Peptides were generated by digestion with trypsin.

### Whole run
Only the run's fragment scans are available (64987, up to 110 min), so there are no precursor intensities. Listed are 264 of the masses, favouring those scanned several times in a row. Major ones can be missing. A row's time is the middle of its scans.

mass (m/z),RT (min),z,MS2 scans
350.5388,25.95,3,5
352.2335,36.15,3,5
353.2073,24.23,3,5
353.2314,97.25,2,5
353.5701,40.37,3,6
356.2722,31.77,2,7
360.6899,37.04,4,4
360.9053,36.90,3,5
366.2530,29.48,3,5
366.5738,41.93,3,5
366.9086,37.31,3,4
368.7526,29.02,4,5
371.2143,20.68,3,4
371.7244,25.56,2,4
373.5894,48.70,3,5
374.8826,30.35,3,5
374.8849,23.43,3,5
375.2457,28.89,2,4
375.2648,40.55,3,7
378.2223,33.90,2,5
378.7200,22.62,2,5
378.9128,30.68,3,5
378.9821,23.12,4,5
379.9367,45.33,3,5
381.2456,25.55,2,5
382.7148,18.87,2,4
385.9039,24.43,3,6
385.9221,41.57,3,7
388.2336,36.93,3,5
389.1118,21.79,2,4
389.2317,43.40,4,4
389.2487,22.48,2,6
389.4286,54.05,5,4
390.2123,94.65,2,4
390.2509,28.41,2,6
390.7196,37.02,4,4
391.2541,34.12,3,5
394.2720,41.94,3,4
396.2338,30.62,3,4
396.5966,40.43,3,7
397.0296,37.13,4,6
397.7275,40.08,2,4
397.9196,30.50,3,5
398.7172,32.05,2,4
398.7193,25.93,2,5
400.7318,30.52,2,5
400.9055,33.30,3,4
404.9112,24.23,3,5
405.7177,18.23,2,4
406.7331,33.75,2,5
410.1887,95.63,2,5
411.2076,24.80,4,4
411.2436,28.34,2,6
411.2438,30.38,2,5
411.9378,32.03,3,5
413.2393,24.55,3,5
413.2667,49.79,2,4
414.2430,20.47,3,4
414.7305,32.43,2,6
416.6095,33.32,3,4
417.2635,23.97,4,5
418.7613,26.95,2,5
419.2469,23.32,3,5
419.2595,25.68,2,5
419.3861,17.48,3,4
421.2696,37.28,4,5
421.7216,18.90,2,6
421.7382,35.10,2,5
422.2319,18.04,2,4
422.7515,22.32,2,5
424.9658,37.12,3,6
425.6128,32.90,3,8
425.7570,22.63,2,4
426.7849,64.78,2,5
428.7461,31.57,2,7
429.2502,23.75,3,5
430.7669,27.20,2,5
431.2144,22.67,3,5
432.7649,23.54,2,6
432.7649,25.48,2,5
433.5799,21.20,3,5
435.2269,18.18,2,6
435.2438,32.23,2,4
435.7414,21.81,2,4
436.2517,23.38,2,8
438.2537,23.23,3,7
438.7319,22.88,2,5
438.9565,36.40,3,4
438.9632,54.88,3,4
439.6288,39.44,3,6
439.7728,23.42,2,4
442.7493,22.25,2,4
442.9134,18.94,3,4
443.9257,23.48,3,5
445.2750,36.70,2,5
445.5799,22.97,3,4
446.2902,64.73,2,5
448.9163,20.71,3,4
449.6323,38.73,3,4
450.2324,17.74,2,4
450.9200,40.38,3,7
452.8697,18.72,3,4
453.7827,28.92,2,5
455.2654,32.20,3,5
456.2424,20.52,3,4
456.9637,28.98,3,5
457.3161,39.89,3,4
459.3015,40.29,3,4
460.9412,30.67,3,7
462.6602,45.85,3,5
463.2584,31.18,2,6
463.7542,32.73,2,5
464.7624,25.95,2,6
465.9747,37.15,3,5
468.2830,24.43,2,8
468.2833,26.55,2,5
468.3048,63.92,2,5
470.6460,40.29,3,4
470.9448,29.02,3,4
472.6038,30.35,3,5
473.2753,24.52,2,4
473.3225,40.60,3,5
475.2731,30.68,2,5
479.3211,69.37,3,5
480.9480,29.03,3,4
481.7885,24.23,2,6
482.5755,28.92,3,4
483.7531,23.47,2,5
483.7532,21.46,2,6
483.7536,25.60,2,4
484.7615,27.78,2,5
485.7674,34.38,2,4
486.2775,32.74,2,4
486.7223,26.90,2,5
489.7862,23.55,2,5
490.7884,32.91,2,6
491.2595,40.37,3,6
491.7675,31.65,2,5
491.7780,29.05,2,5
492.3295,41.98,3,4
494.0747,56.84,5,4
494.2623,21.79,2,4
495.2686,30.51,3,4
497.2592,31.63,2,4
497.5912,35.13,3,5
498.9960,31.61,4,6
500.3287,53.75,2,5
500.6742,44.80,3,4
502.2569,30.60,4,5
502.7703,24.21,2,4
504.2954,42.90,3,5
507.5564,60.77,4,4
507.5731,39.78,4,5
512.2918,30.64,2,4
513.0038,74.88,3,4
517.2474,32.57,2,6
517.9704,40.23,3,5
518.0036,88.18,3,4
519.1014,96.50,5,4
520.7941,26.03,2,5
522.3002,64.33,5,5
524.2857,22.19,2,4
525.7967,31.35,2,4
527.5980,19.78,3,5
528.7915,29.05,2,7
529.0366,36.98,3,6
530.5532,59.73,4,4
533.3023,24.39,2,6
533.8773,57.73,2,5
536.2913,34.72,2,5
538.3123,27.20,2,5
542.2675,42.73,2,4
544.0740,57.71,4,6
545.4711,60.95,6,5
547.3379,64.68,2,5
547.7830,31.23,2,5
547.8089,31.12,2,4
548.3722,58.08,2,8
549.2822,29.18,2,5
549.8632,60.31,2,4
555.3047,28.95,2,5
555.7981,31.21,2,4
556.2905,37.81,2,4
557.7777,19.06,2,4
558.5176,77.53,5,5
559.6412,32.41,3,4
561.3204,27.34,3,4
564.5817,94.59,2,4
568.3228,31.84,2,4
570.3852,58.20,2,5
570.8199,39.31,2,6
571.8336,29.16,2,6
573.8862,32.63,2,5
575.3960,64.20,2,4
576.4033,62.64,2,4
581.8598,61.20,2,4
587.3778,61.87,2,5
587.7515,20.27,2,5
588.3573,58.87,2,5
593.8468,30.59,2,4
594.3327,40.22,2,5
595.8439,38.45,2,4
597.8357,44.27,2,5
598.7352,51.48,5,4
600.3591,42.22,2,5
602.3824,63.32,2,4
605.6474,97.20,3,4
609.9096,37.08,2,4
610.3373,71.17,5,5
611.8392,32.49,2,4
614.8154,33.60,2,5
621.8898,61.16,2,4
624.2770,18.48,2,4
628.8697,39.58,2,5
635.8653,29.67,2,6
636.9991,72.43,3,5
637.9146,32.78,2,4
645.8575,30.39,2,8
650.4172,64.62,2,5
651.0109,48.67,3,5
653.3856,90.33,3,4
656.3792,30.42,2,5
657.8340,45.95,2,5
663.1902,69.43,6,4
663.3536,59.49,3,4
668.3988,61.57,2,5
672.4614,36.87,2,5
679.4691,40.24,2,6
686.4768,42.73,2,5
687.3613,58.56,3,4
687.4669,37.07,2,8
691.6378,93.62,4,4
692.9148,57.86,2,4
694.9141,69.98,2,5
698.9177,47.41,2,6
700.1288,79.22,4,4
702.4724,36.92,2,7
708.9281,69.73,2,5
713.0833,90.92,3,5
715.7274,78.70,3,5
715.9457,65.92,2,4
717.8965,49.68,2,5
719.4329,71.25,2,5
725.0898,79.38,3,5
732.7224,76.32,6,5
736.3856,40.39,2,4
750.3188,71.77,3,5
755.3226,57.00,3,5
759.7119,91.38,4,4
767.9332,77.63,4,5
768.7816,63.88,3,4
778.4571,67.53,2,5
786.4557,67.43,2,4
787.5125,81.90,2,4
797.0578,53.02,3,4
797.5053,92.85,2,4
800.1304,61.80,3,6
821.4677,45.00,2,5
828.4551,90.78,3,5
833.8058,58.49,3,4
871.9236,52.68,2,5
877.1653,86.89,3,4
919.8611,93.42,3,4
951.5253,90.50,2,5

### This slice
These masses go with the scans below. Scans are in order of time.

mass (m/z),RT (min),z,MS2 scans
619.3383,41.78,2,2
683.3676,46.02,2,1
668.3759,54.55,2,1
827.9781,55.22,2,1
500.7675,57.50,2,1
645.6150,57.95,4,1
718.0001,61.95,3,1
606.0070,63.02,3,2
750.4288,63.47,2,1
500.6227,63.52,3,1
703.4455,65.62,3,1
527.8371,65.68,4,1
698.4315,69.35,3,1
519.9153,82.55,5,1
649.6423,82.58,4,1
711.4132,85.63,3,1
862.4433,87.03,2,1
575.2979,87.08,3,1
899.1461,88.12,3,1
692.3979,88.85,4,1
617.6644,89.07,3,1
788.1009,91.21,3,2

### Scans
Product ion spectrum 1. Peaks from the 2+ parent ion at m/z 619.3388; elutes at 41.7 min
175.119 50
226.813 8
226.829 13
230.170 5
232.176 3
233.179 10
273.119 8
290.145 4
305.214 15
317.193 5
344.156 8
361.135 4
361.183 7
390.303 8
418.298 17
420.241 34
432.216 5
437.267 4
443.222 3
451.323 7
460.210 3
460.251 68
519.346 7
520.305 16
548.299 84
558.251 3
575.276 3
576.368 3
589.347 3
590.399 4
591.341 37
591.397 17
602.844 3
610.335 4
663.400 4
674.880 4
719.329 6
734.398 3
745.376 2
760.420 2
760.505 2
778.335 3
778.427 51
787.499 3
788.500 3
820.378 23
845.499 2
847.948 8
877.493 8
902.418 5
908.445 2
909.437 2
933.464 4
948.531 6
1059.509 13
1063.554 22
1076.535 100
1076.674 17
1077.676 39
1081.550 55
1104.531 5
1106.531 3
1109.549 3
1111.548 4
Labelled peaks: 175.119 = y1+, 273.119 = y2-NH3+, 290.145 = y2+, 305.214 = cleaved tag, 344.156 = y3-NH3+, 361.135 = internal TGSD, 361.183 = y3+, 390.303 = a1+, 418.298 = b1+, 443.222 = y4-NH3+, 460.251 = y4+, 519.346 = b2+, 558.251 = y5-NH3+, 575.276 = y5+, 576.368 = b3+, 610.335 = precursor-H2O++, 663.400 = b4+, 719.329 = y7+, 760.420 = b5-H2O+, 778.427 = b5+, 820.378 = y8+, 877.493 = b6+, 948.531 = b7+, 1063.554 = b8+
Sequence: [+304.2071]-LTGSDVADR
Posterior probability: 99%
Alternatives: nothing close

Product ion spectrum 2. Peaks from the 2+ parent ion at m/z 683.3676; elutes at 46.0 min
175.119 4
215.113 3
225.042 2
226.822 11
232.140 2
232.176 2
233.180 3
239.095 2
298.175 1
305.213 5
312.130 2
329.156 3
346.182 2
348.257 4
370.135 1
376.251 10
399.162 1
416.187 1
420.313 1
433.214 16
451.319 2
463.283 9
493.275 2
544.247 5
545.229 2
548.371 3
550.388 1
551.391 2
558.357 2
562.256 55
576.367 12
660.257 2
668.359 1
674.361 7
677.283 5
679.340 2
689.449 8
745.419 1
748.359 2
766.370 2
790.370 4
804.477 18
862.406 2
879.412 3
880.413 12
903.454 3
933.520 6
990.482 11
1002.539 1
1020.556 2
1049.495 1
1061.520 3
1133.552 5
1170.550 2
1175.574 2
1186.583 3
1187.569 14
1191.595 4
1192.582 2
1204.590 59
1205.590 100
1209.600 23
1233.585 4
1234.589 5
Labelled peaks: 175.119 = y1+, 215.113 = y2-NH3+, 232.140 = y2+, 305.213 = cleaved tag, 329.156 = y3-NH3+, 346.182 = y3+, 348.257 = a1+, 376.251 = b1+, 416.187 = y4-NH3+, 433.214 = y4+, 463.283 = b2+, 544.247 = y5-H2O+, 545.229 = y5-NH3+, 548.371 = a3+, 558.357 = b3-H2O+, 562.256 = y5+, 576.367 = b3+, 660.257 = y6-NH3+, 674.361 = precursor-H2O++, 677.283 = y6+, 689.449 = b4+, 790.370 = y7+, 804.477 = b5+, 903.454 = y8+, 933.520 = b6+, 990.482 = y9+, 1002.539 = b7-H2O+, 1020.556 = b7+
Sequence: [+304.2071]-ASIIDESNGR
Posterior probability: 99%
Alternatives: nothing close

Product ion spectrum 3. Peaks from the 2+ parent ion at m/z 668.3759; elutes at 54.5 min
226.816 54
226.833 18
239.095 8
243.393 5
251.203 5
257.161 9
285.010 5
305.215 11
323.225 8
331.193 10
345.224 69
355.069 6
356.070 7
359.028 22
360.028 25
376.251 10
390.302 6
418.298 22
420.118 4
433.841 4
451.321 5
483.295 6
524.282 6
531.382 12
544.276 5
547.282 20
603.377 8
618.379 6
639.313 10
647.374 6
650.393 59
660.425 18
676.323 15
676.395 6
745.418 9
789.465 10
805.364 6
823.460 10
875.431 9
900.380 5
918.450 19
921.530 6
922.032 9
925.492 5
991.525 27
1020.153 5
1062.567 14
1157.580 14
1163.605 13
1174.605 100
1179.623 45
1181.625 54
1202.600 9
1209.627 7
Labelled peaks: 257.161 = y2-NH3+, 305.215 = cleaved tag, 345.224 = y3+, 390.302 = a1+, 418.298 = b1+, 531.382 = b2+, 547.282 = y5+, 660.425 = b3+, 676.323 = y6+, 789.465 = b4+, 805.364 = y7+, 918.450 = y8+, 991.525 = b6+, 1062.567 = b7+
Sequence: [+304.2071]-LIQ[+0.9840]ESDAVR
Posterior probability: 99%
Alternatives: nothing close

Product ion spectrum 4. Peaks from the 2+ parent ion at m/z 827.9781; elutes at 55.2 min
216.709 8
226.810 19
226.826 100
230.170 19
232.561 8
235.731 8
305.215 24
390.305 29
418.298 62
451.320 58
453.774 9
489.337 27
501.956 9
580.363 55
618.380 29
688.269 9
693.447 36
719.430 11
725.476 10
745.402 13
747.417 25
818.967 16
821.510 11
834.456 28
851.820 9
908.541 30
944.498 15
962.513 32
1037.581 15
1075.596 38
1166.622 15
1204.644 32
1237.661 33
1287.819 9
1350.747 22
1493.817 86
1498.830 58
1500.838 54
Labelled peaks: 305.215 = cleaved tag, 390.305 = a1+, 418.298 = b1+, 451.320 = y1+, 489.337 = b2+, 580.363 = y2+, 618.380 = b3+, 693.447 = y3+, 719.430 = a4+, 747.417 = b4+, 818.967 = precursor-H2O++, 821.510 = y4+, 834.456 = b5+, 908.541 = y5+, 944.498 = b6-H2O+, 962.513 = b6+, 1037.581 = y6+, 1075.596 = b7+, 1166.622 = y7+, 1204.644 = b8+, 1237.661 = y8+
Sequence: [+304.2071]-LAEESQIEK[+304.2071]
Posterior probability: 99%
Alternatives: nothing close

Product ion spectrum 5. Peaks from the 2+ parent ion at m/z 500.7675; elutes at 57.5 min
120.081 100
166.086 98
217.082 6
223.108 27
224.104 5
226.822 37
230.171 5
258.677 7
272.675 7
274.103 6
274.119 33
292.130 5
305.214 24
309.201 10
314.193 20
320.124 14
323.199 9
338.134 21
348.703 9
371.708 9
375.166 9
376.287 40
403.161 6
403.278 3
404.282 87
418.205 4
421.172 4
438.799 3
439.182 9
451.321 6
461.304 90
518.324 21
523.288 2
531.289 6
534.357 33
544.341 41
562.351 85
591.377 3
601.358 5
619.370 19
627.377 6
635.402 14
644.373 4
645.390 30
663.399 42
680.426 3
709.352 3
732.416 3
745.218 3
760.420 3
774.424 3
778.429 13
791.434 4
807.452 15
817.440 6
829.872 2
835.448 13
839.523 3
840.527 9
Labelled peaks: 120.081 = immonium F, 166.086 = y1+, 217.082 = internal TD, 223.108 = y2+, 274.103 = internal TDG, 305.214 = cleaved tag, 320.124 = y3-H2O+, 338.134 = y3+, 376.287 = a1+, 404.282 = b1+, 421.172 = y4-H2O+, 439.182 = y4+, 461.304 = b2+, 534.357 = a3+, 544.341 = b3-H2O+, 562.351 = b3+, 635.402 = a4+, 645.390 = b4-H2O+, 663.399 = b4+, 760.420 = b5-H2O+, 778.429 = b5+, 807.452 = a6+, 817.440 = b6-H2O+, 835.448 = b6+
Sequence: [+304.2071]-VGTTDGF
Posterior probability: 99%
Alternatives: nothing close

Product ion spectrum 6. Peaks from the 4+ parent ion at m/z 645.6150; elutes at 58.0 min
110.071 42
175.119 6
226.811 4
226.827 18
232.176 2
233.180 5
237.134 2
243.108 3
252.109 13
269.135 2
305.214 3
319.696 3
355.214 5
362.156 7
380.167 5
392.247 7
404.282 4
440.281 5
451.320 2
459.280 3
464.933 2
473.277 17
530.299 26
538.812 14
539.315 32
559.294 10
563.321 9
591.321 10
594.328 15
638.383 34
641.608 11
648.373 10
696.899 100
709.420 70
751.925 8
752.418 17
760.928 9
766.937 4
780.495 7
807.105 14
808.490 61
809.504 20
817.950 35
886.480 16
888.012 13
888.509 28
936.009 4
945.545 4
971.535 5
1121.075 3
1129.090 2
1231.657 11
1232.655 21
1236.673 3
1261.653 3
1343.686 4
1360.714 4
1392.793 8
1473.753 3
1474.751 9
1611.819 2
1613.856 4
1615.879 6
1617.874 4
Labelled peaks: nothing assigned
Sequence: unknown

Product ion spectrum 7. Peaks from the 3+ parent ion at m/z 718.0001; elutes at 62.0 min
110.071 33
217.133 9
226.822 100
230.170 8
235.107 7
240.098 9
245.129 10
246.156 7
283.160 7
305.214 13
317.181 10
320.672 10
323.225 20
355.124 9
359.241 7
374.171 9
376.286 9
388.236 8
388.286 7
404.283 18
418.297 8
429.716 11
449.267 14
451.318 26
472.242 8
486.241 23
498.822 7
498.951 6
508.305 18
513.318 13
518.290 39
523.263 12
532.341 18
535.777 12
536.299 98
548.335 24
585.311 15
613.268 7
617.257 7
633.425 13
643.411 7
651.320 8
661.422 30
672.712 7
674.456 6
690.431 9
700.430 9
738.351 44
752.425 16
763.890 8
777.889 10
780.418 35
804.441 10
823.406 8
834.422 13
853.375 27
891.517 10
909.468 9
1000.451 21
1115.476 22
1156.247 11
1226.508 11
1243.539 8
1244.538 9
Labelled peaks: 246.156 = y2+, 305.214 = cleaved tag, 374.171 = internal PFE, 449.267 = b2+, 508.305 = a3+, 518.290 = b3-H2O+, 523.263 = y4+, 536.299 = b3+, 613.268 = y10-H2O++, 617.257 = internal PFEQD, 651.320 = y5+, 738.351 = y6+, 752.425 = a5+, 780.418 = b5+, 853.375 = y7+, 909.468 = b6+, 1000.451 = y8+, 1115.476 = y9+, 1226.508 = y10-NH3+, 1243.539 = y10+, 1244.538 = y10+ iso1
Sequence: [+304.2071]-GSSPFEQDFDSQNYAR
Posterior probability: 99%
Alternatives: nothing close

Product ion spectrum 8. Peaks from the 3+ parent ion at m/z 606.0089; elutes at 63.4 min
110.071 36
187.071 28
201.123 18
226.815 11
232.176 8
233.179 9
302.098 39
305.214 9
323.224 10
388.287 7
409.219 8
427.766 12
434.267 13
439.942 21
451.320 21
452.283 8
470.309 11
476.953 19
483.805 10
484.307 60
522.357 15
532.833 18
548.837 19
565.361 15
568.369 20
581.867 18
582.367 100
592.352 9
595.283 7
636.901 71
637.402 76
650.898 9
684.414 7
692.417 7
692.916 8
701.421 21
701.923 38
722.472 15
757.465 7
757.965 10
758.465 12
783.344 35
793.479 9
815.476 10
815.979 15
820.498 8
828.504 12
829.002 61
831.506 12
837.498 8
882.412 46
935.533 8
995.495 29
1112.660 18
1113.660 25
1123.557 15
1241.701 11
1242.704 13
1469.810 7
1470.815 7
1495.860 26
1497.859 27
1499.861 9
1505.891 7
Labelled peaks: 187.071 = b2+, 302.098 = b3+, 305.214 = cleaved tag, 451.320 = y1+, 565.361 = y2+, 636.901 = y8++, 637.402 = y8++ iso1, 692.417 = y9-H2O++, 692.916 = y9-H2O++ iso1, 701.421 = y9++, 757.965 = y10++, 758.465 = y10++ iso1, 793.479 = y4+, 815.476 = y11++, 815.979 = y11++ iso1
Sequence: GEDIEPLRLEVNK[+304.2071]
Posterior probability: 99%
Alternatives: nothing close

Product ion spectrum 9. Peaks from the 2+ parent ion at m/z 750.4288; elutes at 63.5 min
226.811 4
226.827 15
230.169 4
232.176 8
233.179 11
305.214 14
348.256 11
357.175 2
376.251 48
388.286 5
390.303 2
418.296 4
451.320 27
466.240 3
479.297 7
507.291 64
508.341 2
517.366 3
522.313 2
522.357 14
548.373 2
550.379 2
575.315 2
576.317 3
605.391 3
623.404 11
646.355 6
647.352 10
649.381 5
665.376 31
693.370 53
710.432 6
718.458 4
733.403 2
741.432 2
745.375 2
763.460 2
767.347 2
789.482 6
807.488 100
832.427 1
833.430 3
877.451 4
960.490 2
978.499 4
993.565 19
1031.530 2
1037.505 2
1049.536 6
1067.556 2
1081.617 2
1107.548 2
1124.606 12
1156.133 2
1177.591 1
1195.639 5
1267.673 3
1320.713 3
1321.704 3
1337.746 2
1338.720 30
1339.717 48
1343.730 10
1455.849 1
Labelled peaks: 305.214 = cleaved tag, 348.256 = a1+, 357.175 = internal PSTA, 376.251 = b1+, 451.320 = y1+, 479.297 = a2+, 507.291 = b2+, 522.357 = y2+, 605.391 = y3-H2O+, 623.404 = y3+, 665.376 = a3+, 693.370 = b3+, 710.432 = y4+, 789.482 = y5-H2O+, 807.488 = y5+, 877.451 = b5+, 960.490 = b6-H2O+, 978.499 = b6+, 993.565 = y6+, 1031.530 = b7-H2O+, 1049.536 = b7+, 1124.606 = y7+
Sequence: [+304.2071]-AMWPSTAK[+304.2071]
Posterior probability: 99%
Alternatives: nothing close

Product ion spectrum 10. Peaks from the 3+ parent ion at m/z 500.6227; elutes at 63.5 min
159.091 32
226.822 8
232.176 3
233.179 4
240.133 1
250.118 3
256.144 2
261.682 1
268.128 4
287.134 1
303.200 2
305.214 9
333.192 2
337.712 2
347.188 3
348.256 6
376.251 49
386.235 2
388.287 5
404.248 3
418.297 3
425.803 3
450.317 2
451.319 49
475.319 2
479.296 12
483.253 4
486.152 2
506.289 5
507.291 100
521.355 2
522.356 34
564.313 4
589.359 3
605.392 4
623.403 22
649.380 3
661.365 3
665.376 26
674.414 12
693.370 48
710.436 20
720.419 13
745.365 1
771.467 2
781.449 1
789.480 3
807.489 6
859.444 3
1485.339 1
The same neutral mass as scan 9, at another charge and at about the same time. Shared peaks include that scan's b1+, b2+, b3+, y1+, y2+, y3+, y4+ and y5+.
Labelled peaks: 159.091 = immonium W, 261.682 = y2++, 303.200 = y3-H2O++, 305.214 = cleaved tag, 348.256 = a1+, 376.251 = b1+, 404.248 = y5++, 451.319 = y1+, 479.296 = a2+, 507.291 = b2+, 522.356 = y2+, 605.392 = y3-H2O+, 623.403 = y3+, 665.376 = a3+, 693.370 = b3+, 710.436 = y4+, 789.480 = y5-H2O+, 807.489 = y5+, 859.444 = b5-H2O+
Sequence: [+304.2071]-AMWPSTAK[+304.2071]
Posterior probability: 99%
Alternatives: nothing close

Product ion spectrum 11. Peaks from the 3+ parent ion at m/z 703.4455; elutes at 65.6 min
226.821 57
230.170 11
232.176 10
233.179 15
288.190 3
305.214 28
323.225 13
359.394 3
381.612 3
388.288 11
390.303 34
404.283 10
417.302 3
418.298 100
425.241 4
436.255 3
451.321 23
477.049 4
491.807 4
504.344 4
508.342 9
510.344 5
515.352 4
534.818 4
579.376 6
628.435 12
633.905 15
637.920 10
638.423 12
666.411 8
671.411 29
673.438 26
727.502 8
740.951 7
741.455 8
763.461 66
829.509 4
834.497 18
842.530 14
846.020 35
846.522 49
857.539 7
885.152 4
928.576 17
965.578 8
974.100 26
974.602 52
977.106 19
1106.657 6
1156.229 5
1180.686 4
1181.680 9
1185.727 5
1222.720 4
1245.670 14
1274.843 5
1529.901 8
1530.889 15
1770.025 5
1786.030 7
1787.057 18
Labelled peaks: 305.214 = cleaved tag, 390.303 = a1+, 418.298 = b1+, 425.241 = internal PIVD, 451.321 = y1+, 504.344 = internal K[+304.2071]A, 515.352 = b2+, 579.376 = y2+, 628.435 = b3+, 633.905 = y6++, 637.920 = b6++, 638.423 = b6++ iso1, 666.411 = y3+, 673.438 = b7++, 727.502 = b4+, 740.951 = y8++, 741.455 = y8++ iso1, 763.461 = y4+, 829.509 = b10++, 834.497 = y5+, 842.530 = b5+, 846.020 = y10++, 846.522 = y10++ iso1, 857.539 = internal PIVDK[+304.2071], 928.576 = internal PIVDK[+304.2071]A, 1274.843 = b6+
Sequence: [+304.2071]-LPIVDK[+304.2071]APSQK[+304.2071]
Posterior probability: 99%
Alternatives: nothing close

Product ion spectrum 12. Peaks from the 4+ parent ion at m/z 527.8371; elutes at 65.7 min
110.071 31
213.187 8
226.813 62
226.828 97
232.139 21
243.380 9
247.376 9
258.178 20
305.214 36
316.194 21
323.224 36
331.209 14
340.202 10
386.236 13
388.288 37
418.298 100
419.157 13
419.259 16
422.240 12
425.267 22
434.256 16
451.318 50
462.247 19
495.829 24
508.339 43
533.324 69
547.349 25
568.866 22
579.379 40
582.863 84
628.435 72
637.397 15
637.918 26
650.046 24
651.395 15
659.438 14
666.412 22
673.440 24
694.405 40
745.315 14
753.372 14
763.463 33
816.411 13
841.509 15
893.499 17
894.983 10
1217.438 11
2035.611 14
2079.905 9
Same neutral mass as scan 11, in a different charge state and at about the same time. Recurring here: that scan's b1+, b3+, b6++, b7++, y1+, y2+, y3+ and y4+.
Labelled peaks: 305.214 = cleaved tag, 418.298 = b1+, 451.318 = y1+, 579.379 = y2+, 628.435 = b3+, 637.918 = b6++, 666.412 = y3+, 673.440 = b7++, 763.463 = y4+
Sequence: [+304.2071]-LPIVDK[+304.2071]APSQK[+304.2071]
Posterior probability: 99%
Alternatives: nothing close

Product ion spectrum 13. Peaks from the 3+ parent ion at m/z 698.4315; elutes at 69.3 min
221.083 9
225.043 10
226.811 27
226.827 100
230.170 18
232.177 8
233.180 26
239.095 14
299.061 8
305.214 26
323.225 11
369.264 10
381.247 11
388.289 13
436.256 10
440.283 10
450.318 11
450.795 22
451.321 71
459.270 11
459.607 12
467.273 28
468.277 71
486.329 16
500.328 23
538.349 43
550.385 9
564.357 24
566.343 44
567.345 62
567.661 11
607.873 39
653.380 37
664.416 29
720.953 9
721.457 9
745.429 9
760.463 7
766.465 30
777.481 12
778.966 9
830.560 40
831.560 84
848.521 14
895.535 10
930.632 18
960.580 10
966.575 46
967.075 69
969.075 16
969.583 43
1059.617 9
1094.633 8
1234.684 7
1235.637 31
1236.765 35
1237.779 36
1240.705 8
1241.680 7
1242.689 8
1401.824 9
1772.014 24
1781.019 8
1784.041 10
Labelled peaks: 305.214 = cleaved tag, 369.264 = b1++, 440.283 = y5++, 450.795 = b2++, 451.321 = y1+, 500.328 = b3++, 538.349 = y2+, 564.357 = b4++, 607.873 = b5++, 653.380 = y3+, 664.416 = b6++, 720.953 = b7++, 721.457 = b7++ iso1, 766.465 = y4+, 966.575 = y6+, 1094.633 = y7+
Sequence: [+304.2071]-K[+304.2071]YVQSLIDSK[+304.2071]
Posterior probability: 99%
Alternatives: nothing close

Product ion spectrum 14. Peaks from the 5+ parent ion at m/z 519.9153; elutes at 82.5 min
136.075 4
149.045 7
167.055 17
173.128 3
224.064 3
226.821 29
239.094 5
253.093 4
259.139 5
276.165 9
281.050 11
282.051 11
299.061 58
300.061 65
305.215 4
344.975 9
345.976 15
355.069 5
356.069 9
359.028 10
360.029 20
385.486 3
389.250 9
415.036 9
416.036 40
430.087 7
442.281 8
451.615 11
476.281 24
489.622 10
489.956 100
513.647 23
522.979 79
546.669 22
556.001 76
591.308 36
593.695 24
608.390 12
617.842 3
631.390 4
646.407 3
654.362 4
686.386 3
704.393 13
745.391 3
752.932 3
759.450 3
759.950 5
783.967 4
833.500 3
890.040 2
Labelled peaks: 253.093 = internal HD, 259.139 = y2-NH3+, 276.165 = y2+, 305.215 = cleaved tag, 389.250 = y3+, 451.615 = b6+++, 476.281 = y4+, 489.956 = b7+++, 522.979 = b8+++, 556.001 = b9+++, 591.308 = y5+, 593.695 = b10+++, 608.390 = b5++, 631.390 = b11+++, 646.407 = b3+, 686.386 = y6-H2O+, 704.393 = y6+, 783.967 = b8++, 833.500 = b9++, 890.040 = b10++
Sequence: [+304.2071]-LVEHK[+304.2071]HDVVILLDSITR
Posterior probability: 99%
Alternatives: nothing close

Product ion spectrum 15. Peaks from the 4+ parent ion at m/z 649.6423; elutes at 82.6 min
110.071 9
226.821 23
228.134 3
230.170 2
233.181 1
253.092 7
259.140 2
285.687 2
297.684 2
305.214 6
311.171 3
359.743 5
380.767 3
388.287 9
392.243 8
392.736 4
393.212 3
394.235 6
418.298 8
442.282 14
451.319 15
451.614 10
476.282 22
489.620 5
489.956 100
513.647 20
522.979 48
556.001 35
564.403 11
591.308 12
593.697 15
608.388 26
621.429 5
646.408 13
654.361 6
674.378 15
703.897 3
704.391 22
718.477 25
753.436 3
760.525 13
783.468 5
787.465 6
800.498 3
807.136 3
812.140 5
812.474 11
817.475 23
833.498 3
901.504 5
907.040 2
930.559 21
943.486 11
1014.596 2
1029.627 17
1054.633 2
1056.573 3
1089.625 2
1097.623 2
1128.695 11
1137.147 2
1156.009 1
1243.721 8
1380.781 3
The same neutral mass as scan 14, at another charge and at about the same time. Recurring here: that scan's b7+++, b8+++, b9++, b9+++, b10+++, y4+, y5+ and y6+.
Labelled peaks: 110.071 = immonium H, 253.092 = internal HD, 259.140 = y2-NH3+, 305.214 = cleaved tag, 418.298 = b1+, 451.614 = b6+++, 476.282 = y4+, 489.956 = b7+++, 522.979 = b8+++, 556.001 = b9+++, 591.308 = y5+, 593.697 = b10+++, 608.388 = b5++, 646.408 = b3+, 704.391 = y6+, 783.468 = b4+, 817.475 = y7+, 833.498 = b9++, 907.040 = y13++, 930.559 = y8+, 1029.627 = y9+, 1089.625 = y16++, 1128.695 = y10+, 1243.721 = y11+, 1380.781 = y12+
Sequence: [+304.2071]-LVEHK[+304.2071]HDVVILLDSITR
Posterior probability: 99%
Alternatives: nothing close
Probable co-eluting peptide: [+304.2071]-SPANLNITLPGIK[+304.2071] [z=3] - 451.319 = y1+, 564.403 = y2+, 674.378 = b4+, 718.477 = y4+, 787.465 = b5+, 901.504 = b6+

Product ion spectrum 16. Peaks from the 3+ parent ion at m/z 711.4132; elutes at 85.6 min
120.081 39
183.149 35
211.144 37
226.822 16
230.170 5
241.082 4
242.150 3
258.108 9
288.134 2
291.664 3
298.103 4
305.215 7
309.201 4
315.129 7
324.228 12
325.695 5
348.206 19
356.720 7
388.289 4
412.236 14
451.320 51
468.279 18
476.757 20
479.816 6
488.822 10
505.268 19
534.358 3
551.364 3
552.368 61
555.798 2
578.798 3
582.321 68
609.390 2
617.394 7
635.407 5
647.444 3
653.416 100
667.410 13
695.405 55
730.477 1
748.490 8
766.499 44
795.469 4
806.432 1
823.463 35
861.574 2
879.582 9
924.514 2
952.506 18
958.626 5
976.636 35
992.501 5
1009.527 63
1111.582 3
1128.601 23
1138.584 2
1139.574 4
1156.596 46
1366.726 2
Labelled peaks: 120.081 = immonium F, 183.149 = internal PL-CO, 211.144 = internal PL, 242.150 = internal LQ, 258.108 = internal QE, 305.215 = cleaved tag, 315.129 = internal QEG, 324.228 = internal PLL, 451.320 = y1+, 468.279 = b1+, 479.816 = y6-H2O++, 488.822 = y6++, 534.358 = y2-H2O+, 552.368 = y2+, 582.321 = b2+, 635.407 = y3-H2O+, 653.416 = y3+, 667.410 = a3+, 695.405 = b3+, 748.490 = y4-H2O+, 766.499 = y4+, 795.469 = a4+, 806.432 = b4-NH3+, 823.463 = b4+, 861.574 = y5-H2O+, 879.582 = y5+, 924.514 = a5+, 952.506 = b5+, 958.626 = y6-H2O+, 976.636 = y6+, 992.501 = b6-NH3+, 1009.527 = b6+, 1128.601 = a7+, 1138.584 = b7-H2O+, 1139.574 = b7-NH3+, 1156.596 = b7+, 1366.726 = b9+
Sequence: [+304.2071]-YNLQEGFPLLTTK[+304.2071]
Posterior probability: 99%
Alternatives: nothing close

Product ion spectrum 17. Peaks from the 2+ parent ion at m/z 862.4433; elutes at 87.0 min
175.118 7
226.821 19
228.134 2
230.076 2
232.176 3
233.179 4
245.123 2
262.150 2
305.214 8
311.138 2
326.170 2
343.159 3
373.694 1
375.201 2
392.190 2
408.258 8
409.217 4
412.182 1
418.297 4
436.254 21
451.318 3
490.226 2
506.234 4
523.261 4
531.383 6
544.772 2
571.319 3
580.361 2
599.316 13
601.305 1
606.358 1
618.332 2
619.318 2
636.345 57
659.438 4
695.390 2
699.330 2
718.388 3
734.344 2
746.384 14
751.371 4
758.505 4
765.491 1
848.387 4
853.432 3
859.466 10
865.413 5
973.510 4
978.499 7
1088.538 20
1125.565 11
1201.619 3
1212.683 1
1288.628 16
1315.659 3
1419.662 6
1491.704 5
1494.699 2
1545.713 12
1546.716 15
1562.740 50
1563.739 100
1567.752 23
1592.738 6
Labelled peaks: 175.118 = y1+, 228.134 = internal LN, 230.076 = internal ND, 245.123 = y2-NH3+, 262.150 = y2+, 305.214 = cleaved tag, 311.138 = internal YF, 343.159 = internal LND, 375.201 = internal FLN, 392.190 = y3-NH3+, 408.258 = a1+, 409.217 = y3+, 436.254 = b1+, 490.226 = internal FLND, 506.234 = y4-NH3+, 523.261 = y4+, 571.319 = a2+, 599.316 = b2+, 618.332 = y5-H2O+, 619.318 = y5-NH3+, 636.345 = y5+, 718.388 = a3+, 734.344 = y6-NH3+, 746.384 = b3+, 751.371 = y6+, 848.387 = y7-NH3+, 853.432 = precursor-H2O++, 859.466 = b4+, 865.413 = y7+, 973.510 = b5+, 978.499 = y8+, 1088.538 = b6+, 1125.565 = y9+, 1201.619 = b7+, 1288.628 = y10+, 1315.659 = b8+
Sequence: [+304.2071]-MYFLNDLNFSR
Posterior probability: 99%
Alternatives: nothing close

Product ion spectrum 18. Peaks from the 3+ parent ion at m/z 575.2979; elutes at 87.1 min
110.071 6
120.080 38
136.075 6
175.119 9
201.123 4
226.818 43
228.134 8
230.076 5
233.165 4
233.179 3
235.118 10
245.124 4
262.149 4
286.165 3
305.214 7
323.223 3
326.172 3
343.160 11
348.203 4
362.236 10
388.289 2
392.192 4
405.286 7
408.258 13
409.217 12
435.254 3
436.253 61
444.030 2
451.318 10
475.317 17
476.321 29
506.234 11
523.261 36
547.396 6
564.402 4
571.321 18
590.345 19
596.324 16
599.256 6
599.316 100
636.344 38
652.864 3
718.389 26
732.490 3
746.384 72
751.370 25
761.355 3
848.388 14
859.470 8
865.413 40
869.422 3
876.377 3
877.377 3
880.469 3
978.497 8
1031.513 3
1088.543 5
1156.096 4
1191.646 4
Same neutral mass as scan 17, in a different charge state and at about the same time. The peaks in common include scan 17's y1+, y2+, y3+, y4+, y5+, y6+, y7+ and y8+.
Labelled peaks: 120.080 = immonium F, 136.075 = immonium Y, 175.119 = y1+, 228.134 = internal LN, 230.076 = internal ND, 245.124 = y2-NH3+, 262.149 = y2+, 305.214 = cleaved tag, 343.160 = internal LND, 392.192 = y3-NH3+, 408.258 = a1+, 409.217 = y3+, 436.253 = b1+, 506.234 = y4-NH3+, 523.261 = y4+, 571.321 = a2+, 599.316 = b2+, 636.344 = y5+, 718.389 = a3+, 746.384 = b3+, 751.370 = y6+, 848.388 = y7-NH3+, 859.470 = b4+, 865.413 = y7+, 978.497 = y8+, 1088.543 = b6+
Sequence: [+304.2071]-MYFLNDLNFSR
Posterior probability: 99%
Alternatives: nothing close

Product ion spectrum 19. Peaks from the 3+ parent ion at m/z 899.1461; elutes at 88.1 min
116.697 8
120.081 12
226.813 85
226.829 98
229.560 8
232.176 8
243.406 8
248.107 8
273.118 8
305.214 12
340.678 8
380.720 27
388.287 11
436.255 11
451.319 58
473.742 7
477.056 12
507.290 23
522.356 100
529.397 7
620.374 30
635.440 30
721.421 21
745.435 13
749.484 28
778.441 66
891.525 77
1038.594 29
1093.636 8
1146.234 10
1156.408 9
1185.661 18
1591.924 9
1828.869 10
Labelled peaks: 120.081 = immonium F, 273.118 = internal TGN, 305.214 = cleaved tag, 436.255 = b1+, 451.319 = y1+, 507.290 = b2+, 522.356 = y2+, 620.374 = b3+, 635.440 = y3+, 721.421 = b4+, 749.484 = y4+, 778.441 = b5+, 891.525 = b6+, 1038.594 = b7+, 1185.661 = b8+
Sequence: [+304.2071]-MAITGIFFGSDTGNTENIAK[+304.2071]
Posterior probability: 99%
Alternatives: nothing close

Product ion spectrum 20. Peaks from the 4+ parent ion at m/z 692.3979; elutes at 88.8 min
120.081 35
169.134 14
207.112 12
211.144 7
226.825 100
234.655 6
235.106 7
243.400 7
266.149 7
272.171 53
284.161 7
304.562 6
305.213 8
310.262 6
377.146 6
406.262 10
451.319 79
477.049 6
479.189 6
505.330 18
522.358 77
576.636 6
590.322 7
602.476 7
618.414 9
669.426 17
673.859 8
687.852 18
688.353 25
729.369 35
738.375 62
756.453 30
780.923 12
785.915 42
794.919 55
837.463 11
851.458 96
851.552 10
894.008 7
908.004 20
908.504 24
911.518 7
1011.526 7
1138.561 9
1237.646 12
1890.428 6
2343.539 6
Labelled peaks: 120.081 = immonium F, 207.112 = internal SF-CO, 211.144 = internal LP, 235.106 = internal SF, 266.149 = internal PVS-H2O, 284.161 = internal PVS, 305.213 = cleaved tag, 377.146 = internal FND, 451.319 = y1+, 505.330 = a2+, 522.358 = y2+, 669.426 = y3+, 687.852 = b9++, 688.353 = b9++ iso1, 729.369 = b10-H2O++, 738.375 = b10++, 756.453 = y4+, 785.915 = b11-H2O++, 794.919 = b11++, 851.458 = b12++, 908.004 = b13++, 908.504 = b13++ iso1, 1138.561 = b7+, 1237.646 = b8+
Sequence: [+304.2071]-DLTFNDQVHTLLLPVSFAK[+304.2071]
Posterior probability: 99%
Alternatives: nothing close

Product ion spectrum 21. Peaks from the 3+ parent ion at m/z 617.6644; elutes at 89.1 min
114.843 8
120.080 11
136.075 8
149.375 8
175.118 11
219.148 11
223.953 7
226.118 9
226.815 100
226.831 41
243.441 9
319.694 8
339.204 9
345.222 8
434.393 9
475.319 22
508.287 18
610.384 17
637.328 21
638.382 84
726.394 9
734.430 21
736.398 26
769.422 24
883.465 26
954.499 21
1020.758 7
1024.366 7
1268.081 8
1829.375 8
Labelled peaks: 120.080 = immonium F, 136.075 = immonium Y, 175.118 = y1+, 345.222 = y3+, 475.319 = b2+, 508.287 = y4+, 610.384 = a3+, 637.328 = y5+, 638.382 = b3+, 736.398 = y6+, 769.422 = b4+, 883.465 = y7+, 954.499 = y8+
Sequence: [+304.2071]-LGYMQAFVEYGIR
Posterior probability: 99%
Alternatives: nothing close

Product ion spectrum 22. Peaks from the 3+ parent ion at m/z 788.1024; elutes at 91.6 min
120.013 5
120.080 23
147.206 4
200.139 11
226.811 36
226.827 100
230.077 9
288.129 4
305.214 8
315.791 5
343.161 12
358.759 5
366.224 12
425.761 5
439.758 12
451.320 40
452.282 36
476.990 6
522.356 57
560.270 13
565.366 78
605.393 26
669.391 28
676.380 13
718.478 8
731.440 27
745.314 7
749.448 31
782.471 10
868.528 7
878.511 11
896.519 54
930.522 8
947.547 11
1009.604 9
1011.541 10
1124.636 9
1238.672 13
Labelled peaks: 120.080 = immonium F, 230.077 = internal DN, 305.214 = cleaved tag, 343.161 = internal IDN, 451.320 = y1+, 452.282 = b1+, 522.356 = y2+, 560.270 = internal PSFID, 565.366 = b2+, 605.393 = y3-CH4SO+, 669.391 = y3+, 718.478 = y4-CH4SO+, 731.440 = b4-H2O+, 749.448 = b4+, 782.471 = y4+, 868.528 = a5+, 878.511 = b5-H2O+, 896.519 = b5+, 947.547 = y6-CH4SO+, 1009.604 = b6+, 1011.541 = y6+, 1124.636 = b7+, 1238.672 = b8+
Sequence: [+304.2071]-FLPSFIDNIDNLM[+15.9949]AK[+304.2071]
Posterior probability: 98%
Alternatives: nothing close

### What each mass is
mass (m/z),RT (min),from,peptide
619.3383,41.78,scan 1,[+304.2071]-LTGSDVADR
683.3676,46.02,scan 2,[+304.2071]-ASIIDESNGR
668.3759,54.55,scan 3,[+304.2071]-LIQ[+0.9840]ESDAVR
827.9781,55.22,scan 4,[+304.2071]-LAEESQIEK[+304.2071]
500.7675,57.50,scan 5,[+304.2071]-VGTTDGF
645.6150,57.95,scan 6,unlabelled
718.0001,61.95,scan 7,[+304.2071]-GSSPFEQDFDSQNYAR
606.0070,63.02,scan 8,GEDIEPLRLEVNK[+304.2071]
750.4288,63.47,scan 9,[+304.2071]-AMWPSTAK[+304.2071]
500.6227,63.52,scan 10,[+304.2071]-AMWPSTAK[+304.2071]
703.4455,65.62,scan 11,[+304.2071]-LPIVDK[+304.2071]APSQK[+304.2071]
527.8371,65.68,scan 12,[+304.2071]-LPIVDK[+304.2071]APSQK[+304.2071]
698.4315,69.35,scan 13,[+304.2071]-K[+304.2071]YVQSLIDSK[+304.2071]
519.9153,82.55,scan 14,[+304.2071]-LVEHK[+304.2071]HDVVILLDSITR
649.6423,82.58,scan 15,[+304.2071]-LVEHK[+304.2071]HDVVILLDSITR
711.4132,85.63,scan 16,[+304.2071]-YNLQEGFPLLTTK[+304.2071]
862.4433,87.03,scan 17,[+304.2071]-MYFLNDLNFSR
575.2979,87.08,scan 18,[+304.2071]-MYFLNDLNFSR
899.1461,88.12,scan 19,[+304.2071]-MAITGIFFGSDTGNTENIAK[+304.2071]
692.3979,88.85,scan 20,[+304.2071]-DLTFNDQVHTLLLPVSFAK[+304.2071]
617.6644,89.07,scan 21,[+304.2071]-LGYMQAFVEYGIR
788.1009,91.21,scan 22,[+304.2071]-FLPSFIDNIDNLM[+15.9949]AK[+304.2071]